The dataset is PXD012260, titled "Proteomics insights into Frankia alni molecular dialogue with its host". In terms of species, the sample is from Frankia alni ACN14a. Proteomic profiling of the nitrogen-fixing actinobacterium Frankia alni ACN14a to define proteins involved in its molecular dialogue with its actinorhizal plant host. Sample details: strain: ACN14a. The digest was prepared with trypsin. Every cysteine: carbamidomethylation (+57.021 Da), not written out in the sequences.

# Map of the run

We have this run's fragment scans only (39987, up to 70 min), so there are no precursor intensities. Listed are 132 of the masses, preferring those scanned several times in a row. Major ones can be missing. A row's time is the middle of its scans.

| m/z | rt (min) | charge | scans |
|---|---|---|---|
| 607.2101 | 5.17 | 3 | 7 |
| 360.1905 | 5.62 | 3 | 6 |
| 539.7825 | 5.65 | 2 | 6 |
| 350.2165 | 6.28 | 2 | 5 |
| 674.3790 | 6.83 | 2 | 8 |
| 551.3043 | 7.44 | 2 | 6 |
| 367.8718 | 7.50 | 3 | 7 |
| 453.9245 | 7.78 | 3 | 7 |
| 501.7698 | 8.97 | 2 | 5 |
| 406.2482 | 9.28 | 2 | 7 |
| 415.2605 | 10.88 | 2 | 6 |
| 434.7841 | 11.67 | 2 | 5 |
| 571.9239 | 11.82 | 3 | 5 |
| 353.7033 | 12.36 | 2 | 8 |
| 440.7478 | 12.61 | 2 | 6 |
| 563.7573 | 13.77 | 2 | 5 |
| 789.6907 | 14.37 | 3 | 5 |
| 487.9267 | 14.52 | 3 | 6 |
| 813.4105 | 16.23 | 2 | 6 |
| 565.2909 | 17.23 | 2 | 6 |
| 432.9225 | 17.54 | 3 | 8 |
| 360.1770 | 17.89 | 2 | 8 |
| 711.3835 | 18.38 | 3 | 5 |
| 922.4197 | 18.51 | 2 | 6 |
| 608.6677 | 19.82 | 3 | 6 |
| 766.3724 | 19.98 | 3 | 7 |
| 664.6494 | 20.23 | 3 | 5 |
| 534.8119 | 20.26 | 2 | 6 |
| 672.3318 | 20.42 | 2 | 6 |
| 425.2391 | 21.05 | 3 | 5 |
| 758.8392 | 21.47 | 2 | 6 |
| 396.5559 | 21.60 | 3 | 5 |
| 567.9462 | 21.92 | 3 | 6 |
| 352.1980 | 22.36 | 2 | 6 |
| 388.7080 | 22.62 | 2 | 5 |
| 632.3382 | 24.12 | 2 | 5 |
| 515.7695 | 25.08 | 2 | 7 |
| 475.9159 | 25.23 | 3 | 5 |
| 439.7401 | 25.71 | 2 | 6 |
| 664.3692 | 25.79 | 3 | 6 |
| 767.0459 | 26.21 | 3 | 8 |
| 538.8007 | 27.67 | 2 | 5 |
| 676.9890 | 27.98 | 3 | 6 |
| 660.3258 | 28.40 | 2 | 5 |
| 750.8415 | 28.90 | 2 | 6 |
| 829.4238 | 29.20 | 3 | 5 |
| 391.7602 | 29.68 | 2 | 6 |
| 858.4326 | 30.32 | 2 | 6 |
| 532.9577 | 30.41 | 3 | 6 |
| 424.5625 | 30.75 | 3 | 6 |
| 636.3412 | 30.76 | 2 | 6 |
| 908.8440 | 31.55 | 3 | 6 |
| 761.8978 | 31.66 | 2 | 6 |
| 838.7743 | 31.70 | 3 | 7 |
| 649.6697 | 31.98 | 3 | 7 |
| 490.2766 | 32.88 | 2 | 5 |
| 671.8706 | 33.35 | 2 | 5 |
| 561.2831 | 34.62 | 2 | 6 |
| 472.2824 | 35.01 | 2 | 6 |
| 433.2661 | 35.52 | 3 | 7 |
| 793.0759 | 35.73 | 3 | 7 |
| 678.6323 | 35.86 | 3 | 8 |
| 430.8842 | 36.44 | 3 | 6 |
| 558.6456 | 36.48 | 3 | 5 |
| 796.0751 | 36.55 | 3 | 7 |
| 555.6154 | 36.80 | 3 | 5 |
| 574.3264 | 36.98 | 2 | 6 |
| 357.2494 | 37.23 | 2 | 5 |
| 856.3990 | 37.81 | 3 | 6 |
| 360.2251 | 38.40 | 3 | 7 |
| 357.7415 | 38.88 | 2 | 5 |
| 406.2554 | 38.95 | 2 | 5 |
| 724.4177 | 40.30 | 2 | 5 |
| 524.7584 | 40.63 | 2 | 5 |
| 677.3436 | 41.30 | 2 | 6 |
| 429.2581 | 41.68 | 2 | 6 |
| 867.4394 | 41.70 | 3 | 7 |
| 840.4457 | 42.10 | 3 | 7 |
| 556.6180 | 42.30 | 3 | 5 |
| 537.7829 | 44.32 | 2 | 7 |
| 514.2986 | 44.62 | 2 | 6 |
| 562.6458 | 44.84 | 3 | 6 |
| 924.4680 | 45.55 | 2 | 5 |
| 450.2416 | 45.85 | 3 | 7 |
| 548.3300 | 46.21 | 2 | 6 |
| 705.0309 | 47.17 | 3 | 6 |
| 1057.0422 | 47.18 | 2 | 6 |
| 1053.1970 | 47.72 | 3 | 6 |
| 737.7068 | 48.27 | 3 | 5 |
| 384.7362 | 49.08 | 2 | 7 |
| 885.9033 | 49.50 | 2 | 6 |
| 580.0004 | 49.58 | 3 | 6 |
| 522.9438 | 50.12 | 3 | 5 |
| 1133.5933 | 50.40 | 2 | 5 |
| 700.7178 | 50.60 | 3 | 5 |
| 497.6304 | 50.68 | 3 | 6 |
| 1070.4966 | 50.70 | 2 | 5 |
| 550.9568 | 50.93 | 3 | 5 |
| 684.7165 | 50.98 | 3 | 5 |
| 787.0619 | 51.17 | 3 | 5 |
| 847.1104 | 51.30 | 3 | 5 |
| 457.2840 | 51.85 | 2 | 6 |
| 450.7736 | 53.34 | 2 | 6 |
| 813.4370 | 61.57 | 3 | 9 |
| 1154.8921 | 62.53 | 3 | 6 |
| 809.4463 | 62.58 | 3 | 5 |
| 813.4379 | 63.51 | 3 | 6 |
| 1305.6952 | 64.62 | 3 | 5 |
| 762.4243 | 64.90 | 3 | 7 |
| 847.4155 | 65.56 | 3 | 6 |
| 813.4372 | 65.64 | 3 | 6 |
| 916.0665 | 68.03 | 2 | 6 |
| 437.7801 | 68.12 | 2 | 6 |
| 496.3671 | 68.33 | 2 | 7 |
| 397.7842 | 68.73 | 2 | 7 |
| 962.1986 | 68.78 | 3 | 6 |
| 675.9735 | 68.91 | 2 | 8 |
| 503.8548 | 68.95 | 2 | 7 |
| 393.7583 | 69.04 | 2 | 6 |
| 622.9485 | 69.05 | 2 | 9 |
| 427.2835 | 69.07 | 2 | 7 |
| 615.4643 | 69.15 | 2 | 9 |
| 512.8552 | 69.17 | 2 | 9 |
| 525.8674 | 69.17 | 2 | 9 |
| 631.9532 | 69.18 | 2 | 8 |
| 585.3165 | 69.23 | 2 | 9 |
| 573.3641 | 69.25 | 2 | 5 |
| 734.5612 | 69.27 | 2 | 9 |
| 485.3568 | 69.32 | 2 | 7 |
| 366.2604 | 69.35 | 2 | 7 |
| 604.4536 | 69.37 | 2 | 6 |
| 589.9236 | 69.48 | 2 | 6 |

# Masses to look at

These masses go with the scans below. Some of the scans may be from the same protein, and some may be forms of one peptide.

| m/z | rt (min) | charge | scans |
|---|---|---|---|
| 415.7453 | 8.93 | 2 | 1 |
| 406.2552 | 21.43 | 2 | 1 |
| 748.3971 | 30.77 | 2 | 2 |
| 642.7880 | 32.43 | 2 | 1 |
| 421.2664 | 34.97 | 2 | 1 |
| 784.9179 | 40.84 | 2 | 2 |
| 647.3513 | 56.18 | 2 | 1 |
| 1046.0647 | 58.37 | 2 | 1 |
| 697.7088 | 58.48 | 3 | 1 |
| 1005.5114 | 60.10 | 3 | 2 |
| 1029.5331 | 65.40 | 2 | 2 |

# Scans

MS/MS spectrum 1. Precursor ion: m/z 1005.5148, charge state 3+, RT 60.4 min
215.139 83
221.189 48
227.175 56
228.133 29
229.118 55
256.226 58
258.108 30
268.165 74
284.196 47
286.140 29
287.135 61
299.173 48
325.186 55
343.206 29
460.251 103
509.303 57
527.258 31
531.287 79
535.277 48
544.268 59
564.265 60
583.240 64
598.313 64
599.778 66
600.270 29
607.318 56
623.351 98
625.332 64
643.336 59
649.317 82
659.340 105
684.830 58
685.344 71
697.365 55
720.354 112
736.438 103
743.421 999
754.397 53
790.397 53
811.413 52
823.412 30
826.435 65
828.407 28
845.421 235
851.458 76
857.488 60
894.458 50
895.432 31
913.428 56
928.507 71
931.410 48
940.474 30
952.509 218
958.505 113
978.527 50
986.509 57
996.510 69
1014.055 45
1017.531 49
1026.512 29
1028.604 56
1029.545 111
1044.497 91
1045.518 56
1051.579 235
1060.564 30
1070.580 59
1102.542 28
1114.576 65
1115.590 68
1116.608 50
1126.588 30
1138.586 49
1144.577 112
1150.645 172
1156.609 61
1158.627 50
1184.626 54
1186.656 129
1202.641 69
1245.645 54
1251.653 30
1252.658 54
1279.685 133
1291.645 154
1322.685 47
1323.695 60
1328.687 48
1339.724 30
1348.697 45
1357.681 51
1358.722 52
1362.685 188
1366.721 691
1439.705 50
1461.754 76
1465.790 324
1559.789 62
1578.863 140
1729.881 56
Peptide call: GIPVAAGMAGGSADAAAALVAFDALWQAGLDR picked at isotope +1 (prob. 0.90)
Protein: 4-diphosphocytidyl-2-C-methyl-D-erythritol kinase (ispE, Q0RCC7)
Peaks accounted for: 460.251 = y4, 531.287 = y5, 659.340 = y6, 845.421 = y7, 958.505 = y8, 1029.545 = y9, 1144.577 = y10, 1291.645 = y11, 1362.685 = y12, 1461.754 = y13, 894.458 = y17(2+), 268.165 = b3, 509.303 = b6, 697.365 = b8, 1439.705 = b18, 828.407 = y7-NH3, 1114.576 = y23-H2O(2+)

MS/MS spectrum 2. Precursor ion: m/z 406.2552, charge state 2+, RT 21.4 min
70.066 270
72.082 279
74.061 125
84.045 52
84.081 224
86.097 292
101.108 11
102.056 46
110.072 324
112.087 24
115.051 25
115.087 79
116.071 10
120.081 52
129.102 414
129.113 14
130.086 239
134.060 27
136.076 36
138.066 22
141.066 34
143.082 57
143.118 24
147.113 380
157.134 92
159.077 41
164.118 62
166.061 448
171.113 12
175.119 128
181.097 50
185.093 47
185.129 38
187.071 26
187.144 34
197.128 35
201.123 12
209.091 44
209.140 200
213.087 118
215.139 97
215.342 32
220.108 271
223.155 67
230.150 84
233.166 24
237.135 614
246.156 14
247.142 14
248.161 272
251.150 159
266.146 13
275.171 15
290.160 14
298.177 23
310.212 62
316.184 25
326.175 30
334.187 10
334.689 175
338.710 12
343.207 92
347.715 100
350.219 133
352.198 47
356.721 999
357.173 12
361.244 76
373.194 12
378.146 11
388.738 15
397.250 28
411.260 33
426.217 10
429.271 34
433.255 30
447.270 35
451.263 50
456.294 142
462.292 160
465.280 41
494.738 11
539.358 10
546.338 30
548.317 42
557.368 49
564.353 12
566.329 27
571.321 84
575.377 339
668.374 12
Peptide call: VHLTLTK (prob. 0.99)
Protein: 4-diphosphocytidyl-2-C-methyl-D-erythritol kinase (ispE, Q0RCC7)
Peaks accounted for: 147.113 = y1, 248.161 = y2, 361.244 = y3, 462.292 = y4, 575.377 = y5, 356.721 = y6(2+), 237.135 = b2, 350.219 = b3, 451.263 = b4, 564.353 = b5, 129.102 = y1-H2O, 130.086 = y1-NH3, 230.150 = y2-H2O, 557.368 = y5-H2O, 347.715 = y6-H2O(2+), 433.255 = b4-H2O, 546.338 = b5-H2O, 209.140 = a2, 397.250 = precursor-H2O(2+), 187.144 = internal-LT-CO, 197.128 = internal-LT-H2O, 215.139 = internal-LT, 223.155 = internal-HL-CO, 251.150 = internal-HL, 334.187 = internal-HLT-H2O, 352.198 = internal-HLT, 429.271 = internal-LTLT, 465.280 = internal-HLTL, 72.082 = immonium V, 74.061 = immonium T, 84.081 = immonium K-NH3, 86.097 = immonium L/I, 101.108 = immonium K, 110.072 = immonium H
Another precursor seems to contribute: AAPDLPAR, 2+, precursor 405.73. Ions: 143.082 = b2, 175.119 = y1, 246.156 = y2, 343.207 = y3, 456.294 = y4, 571.321 = y5, 668.374 = y6

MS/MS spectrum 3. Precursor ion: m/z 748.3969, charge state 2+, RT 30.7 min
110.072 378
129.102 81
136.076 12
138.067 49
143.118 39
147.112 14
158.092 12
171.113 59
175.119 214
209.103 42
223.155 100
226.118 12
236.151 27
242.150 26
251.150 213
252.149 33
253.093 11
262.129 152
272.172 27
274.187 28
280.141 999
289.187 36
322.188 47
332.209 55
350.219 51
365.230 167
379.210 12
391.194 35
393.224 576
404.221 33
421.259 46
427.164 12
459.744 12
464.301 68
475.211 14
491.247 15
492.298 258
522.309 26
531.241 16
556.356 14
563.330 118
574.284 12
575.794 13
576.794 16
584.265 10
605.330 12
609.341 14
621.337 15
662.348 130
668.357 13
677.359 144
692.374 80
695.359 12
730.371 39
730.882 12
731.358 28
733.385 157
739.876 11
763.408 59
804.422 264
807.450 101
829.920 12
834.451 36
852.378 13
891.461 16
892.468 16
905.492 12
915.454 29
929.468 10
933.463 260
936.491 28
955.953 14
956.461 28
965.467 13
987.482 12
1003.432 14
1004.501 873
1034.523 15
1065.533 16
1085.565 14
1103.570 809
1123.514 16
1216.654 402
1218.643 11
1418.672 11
Peptide call: AAHLVAEAAGITSER (prob. 0.99)
Protein: 4-diphosphocytidyl-2-C-methyl-D-erythritol kinase (ispE, Q0RCC7)
Peaks accounted for: 175.119 = y1, 391.194 = y3, 605.330 = y5, 662.348 = y6, 733.385 = y7, 804.422 = y8, 933.463 = y9, 1004.501 = y10, 1103.570 = y11, 1216.654 = y12, 677.359 = y13(2+), 280.141 = b3, 393.224 = b4, 492.298 = b5, 563.330 = b6, 692.374 = b7, 763.408 = b8, 834.451 = b9, 891.461 = b10, 158.092 = y1-NH3, 475.211 = y4-NH3, 915.454 = y9-H2O, 987.482 = y10-NH3, 1085.565 = y11-H2O, 668.357 = y13-H2O(2+), 262.129 = b3-H2O, 252.149 = a3, 365.230 = a4, 464.301 = a5, 209.103 = internal-AH, 223.155 = internal-HL-CO, 251.150 = internal-HL, 322.188 = internal-AHL, 350.219 = internal-HLV, 421.259 = internal-AHLV, 110.072 = immonium H
Another precursor seems to contribute: VAAAASIHGGGIATEEPTSPHLR, 3+, precursor 748.06. Ions: 171.113 = b2, 242.150 = b3, 807.450 = y7, 892.468 = b11, 936.491 = y8, 1065.533 = y9

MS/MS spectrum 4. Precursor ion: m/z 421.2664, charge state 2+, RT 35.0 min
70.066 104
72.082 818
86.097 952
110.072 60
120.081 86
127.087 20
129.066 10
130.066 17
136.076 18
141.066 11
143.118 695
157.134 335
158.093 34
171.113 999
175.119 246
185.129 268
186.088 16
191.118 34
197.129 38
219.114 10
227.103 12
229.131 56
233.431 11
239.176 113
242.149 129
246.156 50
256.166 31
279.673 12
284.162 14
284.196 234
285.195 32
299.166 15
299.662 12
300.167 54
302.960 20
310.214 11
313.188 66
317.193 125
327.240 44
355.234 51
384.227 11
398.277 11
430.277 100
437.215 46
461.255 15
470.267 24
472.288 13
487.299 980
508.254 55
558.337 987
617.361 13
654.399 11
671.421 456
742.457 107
Peptide call: VALAGLAAR (prob. 0.99)
Protein: 4-diphosphocytidyl-2-C-methyl-D-erythritol kinase (ispE, Q0RCC7)
Peaks accounted for: 175.119 = y1, 246.156 = y2, 317.193 = y3, 430.277 = y4, 487.299 = y5, 558.337 = y6, 279.673 = y6(2+), 671.421 = y7, 742.457 = y8, 171.113 = b2, 284.196 = b3, 355.234 = b4, 158.093 = y1-NH3, 229.131 = y2-NH3, 300.167 = y3-NH3, 654.399 = y7-NH3, 143.118 = a2, 327.240 = a4, 129.066 = internal-AG, 157.134 = internal-AL-CO, 185.129 = internal-AL, 242.149 = internal-LAG, 256.166 = internal-ALA, 313.188 = internal-ALAG, 72.082 = immonium V, 86.097 = immonium L/I

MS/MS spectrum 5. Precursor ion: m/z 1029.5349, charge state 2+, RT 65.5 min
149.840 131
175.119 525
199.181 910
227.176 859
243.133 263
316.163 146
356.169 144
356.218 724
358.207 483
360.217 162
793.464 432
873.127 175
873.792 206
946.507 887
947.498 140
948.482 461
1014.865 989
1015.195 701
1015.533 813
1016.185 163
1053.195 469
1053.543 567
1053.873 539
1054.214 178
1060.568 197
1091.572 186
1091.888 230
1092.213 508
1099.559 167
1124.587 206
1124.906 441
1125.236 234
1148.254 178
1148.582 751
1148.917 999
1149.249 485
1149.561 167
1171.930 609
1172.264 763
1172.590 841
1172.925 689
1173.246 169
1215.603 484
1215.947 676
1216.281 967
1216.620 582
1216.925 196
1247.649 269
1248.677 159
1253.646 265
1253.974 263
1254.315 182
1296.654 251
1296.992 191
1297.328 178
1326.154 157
Peptide call: no confident match

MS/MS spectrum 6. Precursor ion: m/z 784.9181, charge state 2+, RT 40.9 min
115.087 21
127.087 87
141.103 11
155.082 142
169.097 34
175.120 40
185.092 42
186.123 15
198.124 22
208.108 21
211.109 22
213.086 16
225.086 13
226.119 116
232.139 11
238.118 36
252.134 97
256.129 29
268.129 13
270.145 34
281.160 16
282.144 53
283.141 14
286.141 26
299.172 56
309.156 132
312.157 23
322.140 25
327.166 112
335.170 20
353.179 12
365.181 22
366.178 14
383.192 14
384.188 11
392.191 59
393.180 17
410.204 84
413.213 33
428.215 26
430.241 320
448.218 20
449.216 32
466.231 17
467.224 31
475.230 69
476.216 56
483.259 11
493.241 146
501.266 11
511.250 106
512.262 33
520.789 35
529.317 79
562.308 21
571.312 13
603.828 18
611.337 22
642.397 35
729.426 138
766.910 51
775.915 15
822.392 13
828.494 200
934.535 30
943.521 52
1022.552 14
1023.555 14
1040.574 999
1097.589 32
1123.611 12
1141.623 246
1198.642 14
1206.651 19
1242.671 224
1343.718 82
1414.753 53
Peptide call: GPATTTPDVSIVPTGR (prob. 0.99)
Protein: 4-diphosphocytidyl-2-C-methyl-D-erythritol kinase (ispE, Q0RCC7)
Peaks accounted for: 175.120 = y1, 232.139 = y2, 430.241 = y4, 642.397 = y6, 729.426 = y7, 828.494 = y8, 943.521 = y9, 1040.574 = y10, 520.789 = y10(2+), 1141.623 = y11, 571.312 = y11(2+), 1242.671 = y12, 1343.718 = y13, 1414.753 = y14, 155.082 = b2, 226.119 = b3, 327.166 = b4, 428.215 = b5, 413.213 = y4-NH3, 1023.555 = y10-NH3, 1123.611 = y11-H2O, 562.308 = y11-H2O(2+), 208.108 = b3-H2O, 309.156 = b4-H2O, 410.204 = b5-H2O, 511.250 = b6-H2O, 822.392 = b9-H2O, 127.087 = a2, 198.124 = a3, 299.172 = a4, 775.915 = precursor-H2O(2+), 141.103 = internal-PA-CO, 169.097 = internal-PA, 185.092 = internal-PD-CO, 213.086 = internal-PD, 238.118 = internal-PTG-H2O, 252.134 = internal-PAT-H2O, 256.129 = internal-PTG, 270.145 = internal-PAT, 312.157 = internal-PDV, 611.337 = internal-PDVSIV

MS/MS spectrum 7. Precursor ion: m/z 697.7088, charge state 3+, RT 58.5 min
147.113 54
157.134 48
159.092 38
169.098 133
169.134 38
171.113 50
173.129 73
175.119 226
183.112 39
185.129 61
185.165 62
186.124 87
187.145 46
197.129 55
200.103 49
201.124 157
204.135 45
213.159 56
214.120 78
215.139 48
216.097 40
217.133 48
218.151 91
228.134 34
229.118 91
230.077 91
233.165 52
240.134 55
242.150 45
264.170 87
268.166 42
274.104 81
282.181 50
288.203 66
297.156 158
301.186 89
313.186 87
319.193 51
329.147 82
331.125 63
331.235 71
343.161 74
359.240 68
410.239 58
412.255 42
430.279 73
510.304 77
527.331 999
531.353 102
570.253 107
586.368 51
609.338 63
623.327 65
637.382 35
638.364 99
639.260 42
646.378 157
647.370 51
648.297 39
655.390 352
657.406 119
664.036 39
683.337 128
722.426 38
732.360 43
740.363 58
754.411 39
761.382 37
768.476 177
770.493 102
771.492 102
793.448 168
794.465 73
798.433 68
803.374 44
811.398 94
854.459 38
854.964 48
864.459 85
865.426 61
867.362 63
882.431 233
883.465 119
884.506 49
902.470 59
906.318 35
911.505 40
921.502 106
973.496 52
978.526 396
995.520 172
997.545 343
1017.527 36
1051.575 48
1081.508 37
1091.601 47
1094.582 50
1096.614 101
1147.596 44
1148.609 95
Peptide call: TGDPAQLGAALVNDLQPAALR (prob. 0.99)
Protein: 4-diphosphocytidyl-2-C-methyl-D-erythritol kinase (ispE, Q0RCC7)
Peaks accounted for: 175.119 = y1, 288.203 = y2, 359.240 = y3, 430.279 = y4, 527.331 = y5, 264.170 = y5(2+), 655.390 = y6, 768.476 = y7, 997.545 = y9, 1096.614 = y10, 274.104 = b3, 570.253 = b6, 683.337 = b7, 740.363 = b8, 811.398 = b9, 882.431 = b10, 995.520 = b11, 1094.582 = b12, 510.304 = y5-NH3, 638.364 = y6-NH3, 200.103 = internal-GAA, 240.134 = internal-PAA, 242.150 = internal-LGA, 297.156 = internal-PAQ, 313.186 = internal-AQL, 329.147 = internal-VND, 343.161 = internal-NDL, 410.239 = internal-PAQL
Another precursor seems to contribute: TNDVAGDGTTTATILAQALVR, 3+, precursor 696.70. Ions: 216.097 = b2, 331.125 = b3, 586.368 = y5, 657.406 = y6, 770.493 = y7

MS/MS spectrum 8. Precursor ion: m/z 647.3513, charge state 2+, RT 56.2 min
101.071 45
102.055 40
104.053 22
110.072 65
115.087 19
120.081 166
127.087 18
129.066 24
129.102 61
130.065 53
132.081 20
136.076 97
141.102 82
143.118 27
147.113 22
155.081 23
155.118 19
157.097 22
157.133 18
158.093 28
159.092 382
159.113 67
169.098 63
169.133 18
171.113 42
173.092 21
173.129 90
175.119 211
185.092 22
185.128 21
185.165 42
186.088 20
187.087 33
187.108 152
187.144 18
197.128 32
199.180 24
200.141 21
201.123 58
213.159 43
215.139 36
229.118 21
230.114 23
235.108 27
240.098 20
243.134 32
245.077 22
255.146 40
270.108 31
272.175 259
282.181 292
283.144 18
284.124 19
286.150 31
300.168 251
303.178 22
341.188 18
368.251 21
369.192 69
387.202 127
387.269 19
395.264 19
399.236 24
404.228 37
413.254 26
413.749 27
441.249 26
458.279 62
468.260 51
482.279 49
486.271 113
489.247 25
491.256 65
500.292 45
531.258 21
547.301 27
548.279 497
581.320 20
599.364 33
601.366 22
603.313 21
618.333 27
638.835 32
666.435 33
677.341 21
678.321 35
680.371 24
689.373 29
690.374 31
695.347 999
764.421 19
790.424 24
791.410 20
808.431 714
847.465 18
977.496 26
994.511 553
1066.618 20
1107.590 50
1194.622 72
Peptide call: VSIWLFGSTQR (prob. 0.99)
Protein: Lipopolysaccharide assembly protein A domain-containing protein (FRAAL2237, Q0RNK2)
Peaks accounted for: 175.119 = y1, 303.178 = y2, 404.228 = y3, 491.256 = y4, 548.279 = y5, 695.347 = y6, 808.431 = y7, 994.511 = y8, 1107.590 = y9, 1194.622 = y10, 187.108 = b2, 486.271 = b4, 158.093 = y1-NH3, 286.150 = y2-NH3, 387.202 = y3-NH3, 531.258 = y5-NH3, 677.341 = y6-H2O, 678.321 = y6-NH3, 790.424 = y7-H2O, 791.410 = y7-NH3, 489.247 = y8-NH3(2+), 169.098 = b2-H2O, 282.181 = b3-H2O, 468.260 = b4-H2O, 159.113 = a2, 458.279 = a4, 638.835 = precursor-NH3(2+), 173.129 = internal-SI-CO, 201.123 = internal-SI, 230.114 = internal-TQ, 272.175 = internal-IW-CO, 300.168 = internal-IW, 413.254 = internal-IWL, 101.071 = immonium Q, 120.081 = immonium F, 159.092 = immonium W

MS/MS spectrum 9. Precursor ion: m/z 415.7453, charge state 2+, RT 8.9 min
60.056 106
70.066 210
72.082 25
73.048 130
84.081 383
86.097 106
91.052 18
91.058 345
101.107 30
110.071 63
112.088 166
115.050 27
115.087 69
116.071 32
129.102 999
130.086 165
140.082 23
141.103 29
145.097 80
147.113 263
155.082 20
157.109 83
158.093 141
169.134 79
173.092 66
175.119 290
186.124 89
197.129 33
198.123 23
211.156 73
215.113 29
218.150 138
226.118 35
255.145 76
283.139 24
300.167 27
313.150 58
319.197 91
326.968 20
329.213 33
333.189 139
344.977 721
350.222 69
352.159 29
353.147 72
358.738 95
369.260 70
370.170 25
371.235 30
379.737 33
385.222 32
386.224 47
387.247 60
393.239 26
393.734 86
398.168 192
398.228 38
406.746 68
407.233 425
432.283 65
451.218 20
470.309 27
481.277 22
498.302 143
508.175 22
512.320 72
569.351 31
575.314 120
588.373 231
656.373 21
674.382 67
Peptide call: RVLETGR (prob. 0.99)
Protein: 4-diphosphocytidyl-2-C-methyl-D-erythritol kinase (ispE, Q0RCC7)
Peaks accounted for: 175.119 = y1, 333.189 = y3, 575.314 = y5, 674.382 = y6, 369.260 = b3, 498.302 = b4, 656.373 = b6, 157.109 = y1-H2O, 158.093 = y1-NH3, 215.113 = y2-NH3, 481.277 = b4-NH3, 470.309 = a4, 407.233 = precursor-NH3(2+), 72.082 = immonium V, 86.097 = immonium L/I, 112.088 = immonium R-NH3
Another precursor seems to contribute: GGKGVLTAK, 2+, precursor 415.76. Ions: 115.050 = b2, 147.113 = y1, 218.150 = y2, 300.167 = b4, 319.197 = y3, 432.283 = y4, 512.320 = b6, 588.373 = y6

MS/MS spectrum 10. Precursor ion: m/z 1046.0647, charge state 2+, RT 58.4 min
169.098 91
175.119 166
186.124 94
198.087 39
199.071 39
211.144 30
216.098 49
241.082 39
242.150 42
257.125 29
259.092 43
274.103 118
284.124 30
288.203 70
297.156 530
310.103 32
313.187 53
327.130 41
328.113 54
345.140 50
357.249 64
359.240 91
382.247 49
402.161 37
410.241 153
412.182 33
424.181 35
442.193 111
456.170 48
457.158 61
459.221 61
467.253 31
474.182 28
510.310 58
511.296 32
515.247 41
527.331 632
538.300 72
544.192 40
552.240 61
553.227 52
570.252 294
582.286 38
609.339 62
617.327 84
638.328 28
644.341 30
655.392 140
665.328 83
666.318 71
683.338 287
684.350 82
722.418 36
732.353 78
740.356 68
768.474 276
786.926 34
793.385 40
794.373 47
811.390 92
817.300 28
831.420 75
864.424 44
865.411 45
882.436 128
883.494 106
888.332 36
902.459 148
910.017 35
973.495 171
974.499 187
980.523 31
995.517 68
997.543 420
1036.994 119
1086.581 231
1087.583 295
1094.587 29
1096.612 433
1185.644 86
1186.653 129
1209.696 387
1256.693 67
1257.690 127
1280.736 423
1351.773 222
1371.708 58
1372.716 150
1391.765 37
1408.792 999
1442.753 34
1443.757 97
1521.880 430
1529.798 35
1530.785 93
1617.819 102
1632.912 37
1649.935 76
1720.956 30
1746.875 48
The same neutral mass as scan 7, in a different charge state and at about the same time. Shared peaks include scan 7's y1, y2, y3, y5, y6, y7, y9 and y10.
Peptide call: TGDPAQLGAALVNDLQPAALR (prob. 0.99)
Protein: 4-diphosphocytidyl-2-C-methyl-D-erythritol kinase (ispE, Q0RCC7)
Peaks accounted for: 175.119 = y1, 288.203 = y2, 359.240 = y3, 527.331 = y5, 655.392 = y6, 768.474 = y7, 883.494 = y8, 997.543 = y9, 1096.612 = y10, 1209.696 = y11, 1280.736 = y12, 1351.773 = y13, 1408.792 = y14, 1521.880 = y15, 1649.935 = y16, 1720.956 = y17, 274.103 = b3, 442.193 = b5, 570.252 = b6, 683.338 = b7, 740.356 = b8, 811.390 = b9, 882.436 = b10, 995.517 = b11, 1094.587 = b12, 510.310 = y5-NH3, 980.523 = y9-NH3, 1391.765 = y14-NH3, 1632.912 = y16-NH3, 424.181 = b5-H2O, 552.240 = b6-H2O, 553.227 = b6-NH3, 665.328 = b7-H2O, 793.385 = b9-H2O, 794.373 = b9-NH3, 864.424 = b10-H2O, 865.411 = b10-NH3, 169.098 = internal-PA, 242.150 = internal-QL, 284.124 = internal-DPA, 297.156 = internal-PAQ, 313.187 = internal-AQL, 410.241 = internal-PAQL, 412.182 = internal-DPAQ, 538.300 = internal-PAQLGA
Another precursor seems to contribute: QSEESSADAVLAAVDEELAR, 2+, precursor 1045.50. Ions: 216.098 = b2, 345.140 = b3, 474.182 = b4, 617.327 = y5, 732.353 = y6, 831.420 = y7, 902.459 = y8, 973.495 = y9, 1086.581 = y10, 1185.644 = y11, 1256.693 = y12, 1371.708 = y13, 1442.753 = y14

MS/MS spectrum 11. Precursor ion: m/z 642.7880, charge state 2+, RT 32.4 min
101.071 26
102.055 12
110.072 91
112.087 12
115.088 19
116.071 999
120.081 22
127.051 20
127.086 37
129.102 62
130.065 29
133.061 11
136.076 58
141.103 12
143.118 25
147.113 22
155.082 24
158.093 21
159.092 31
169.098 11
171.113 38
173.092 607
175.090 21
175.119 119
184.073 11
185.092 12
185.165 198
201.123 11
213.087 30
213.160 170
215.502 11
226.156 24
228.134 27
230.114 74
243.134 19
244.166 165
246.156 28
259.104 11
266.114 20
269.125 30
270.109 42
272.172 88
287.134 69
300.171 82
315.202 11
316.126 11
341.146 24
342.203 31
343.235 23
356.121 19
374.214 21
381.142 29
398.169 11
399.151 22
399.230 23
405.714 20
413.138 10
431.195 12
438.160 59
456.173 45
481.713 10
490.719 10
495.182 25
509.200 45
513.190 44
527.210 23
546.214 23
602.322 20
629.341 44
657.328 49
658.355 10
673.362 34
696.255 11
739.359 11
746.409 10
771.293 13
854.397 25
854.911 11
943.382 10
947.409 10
Peptide call: VLEGPDGADGSGGGP (prob. 0.99)
Protein: 4-diphosphocytidyl-2-C-methyl-D-erythritol kinase (ispE, Q0RCC7)
Peaks accounted for: 116.071 = y1, 173.092 = y2, 230.114 = y3, 287.134 = y4, 431.195 = y6, 546.214 = y7, 943.382 = y12, 213.160 = b2, 342.203 = b3, 399.230 = b4, 739.359 = b8, 854.397 = b9, 155.082 = y2-H2O, 269.125 = y4-H2O, 771.293 = y10-H2O, 185.165 = a2, 185.092 = internal-PD-CO, 213.087 = internal-PD, 243.134 = internal-LE, 259.104 = internal-GSGG, 270.109 = internal-GPD, 341.146 = internal-PDGA, 399.151 = internal-EGPD, 456.173 = internal-PDGAD, 102.055 = immonium E

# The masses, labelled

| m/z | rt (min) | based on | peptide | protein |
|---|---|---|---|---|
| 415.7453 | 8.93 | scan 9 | RVLETGR | ispE |
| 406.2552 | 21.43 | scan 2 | VHLTLTK | ispE |
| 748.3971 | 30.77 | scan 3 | AAHLVAEAAGITSER | ispE |
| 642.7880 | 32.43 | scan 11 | VLEGPDGADGSGGGP | ispE |
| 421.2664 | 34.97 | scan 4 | VALAGLAAR | ispE |
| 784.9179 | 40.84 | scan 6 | GPATTTPDVSIVPTGR | ispE |
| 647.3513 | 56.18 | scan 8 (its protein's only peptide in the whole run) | VSIWLFGSTQR | Lipopolysaccharide assembly protein A domain-containing protein (Q0RNK2) (rests on one peptide) |
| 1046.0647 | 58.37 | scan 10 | TGDPAQLGAALVNDLQPAALR | ispE |
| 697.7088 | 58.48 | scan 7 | TGDPAQLGAALVNDLQPAALR | ispE |
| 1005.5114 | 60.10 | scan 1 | GIPVAAGMAGGSADAAAALVAFDALWQAGLDR picked at isotope +1 | ispE |
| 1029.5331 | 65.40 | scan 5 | not assigned | - |

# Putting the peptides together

- Scans 1, 2, 3, 4, 6, 7, 9, 10 and 11: 8 peptides of 4-diphosphocytidyl-2-C-methyl-D-erythritol kinase (ispE, Q0RCC7). These scans cover residues 97-112, 119-181, 257-277, 284-290 and 344-358 of its 358 residues.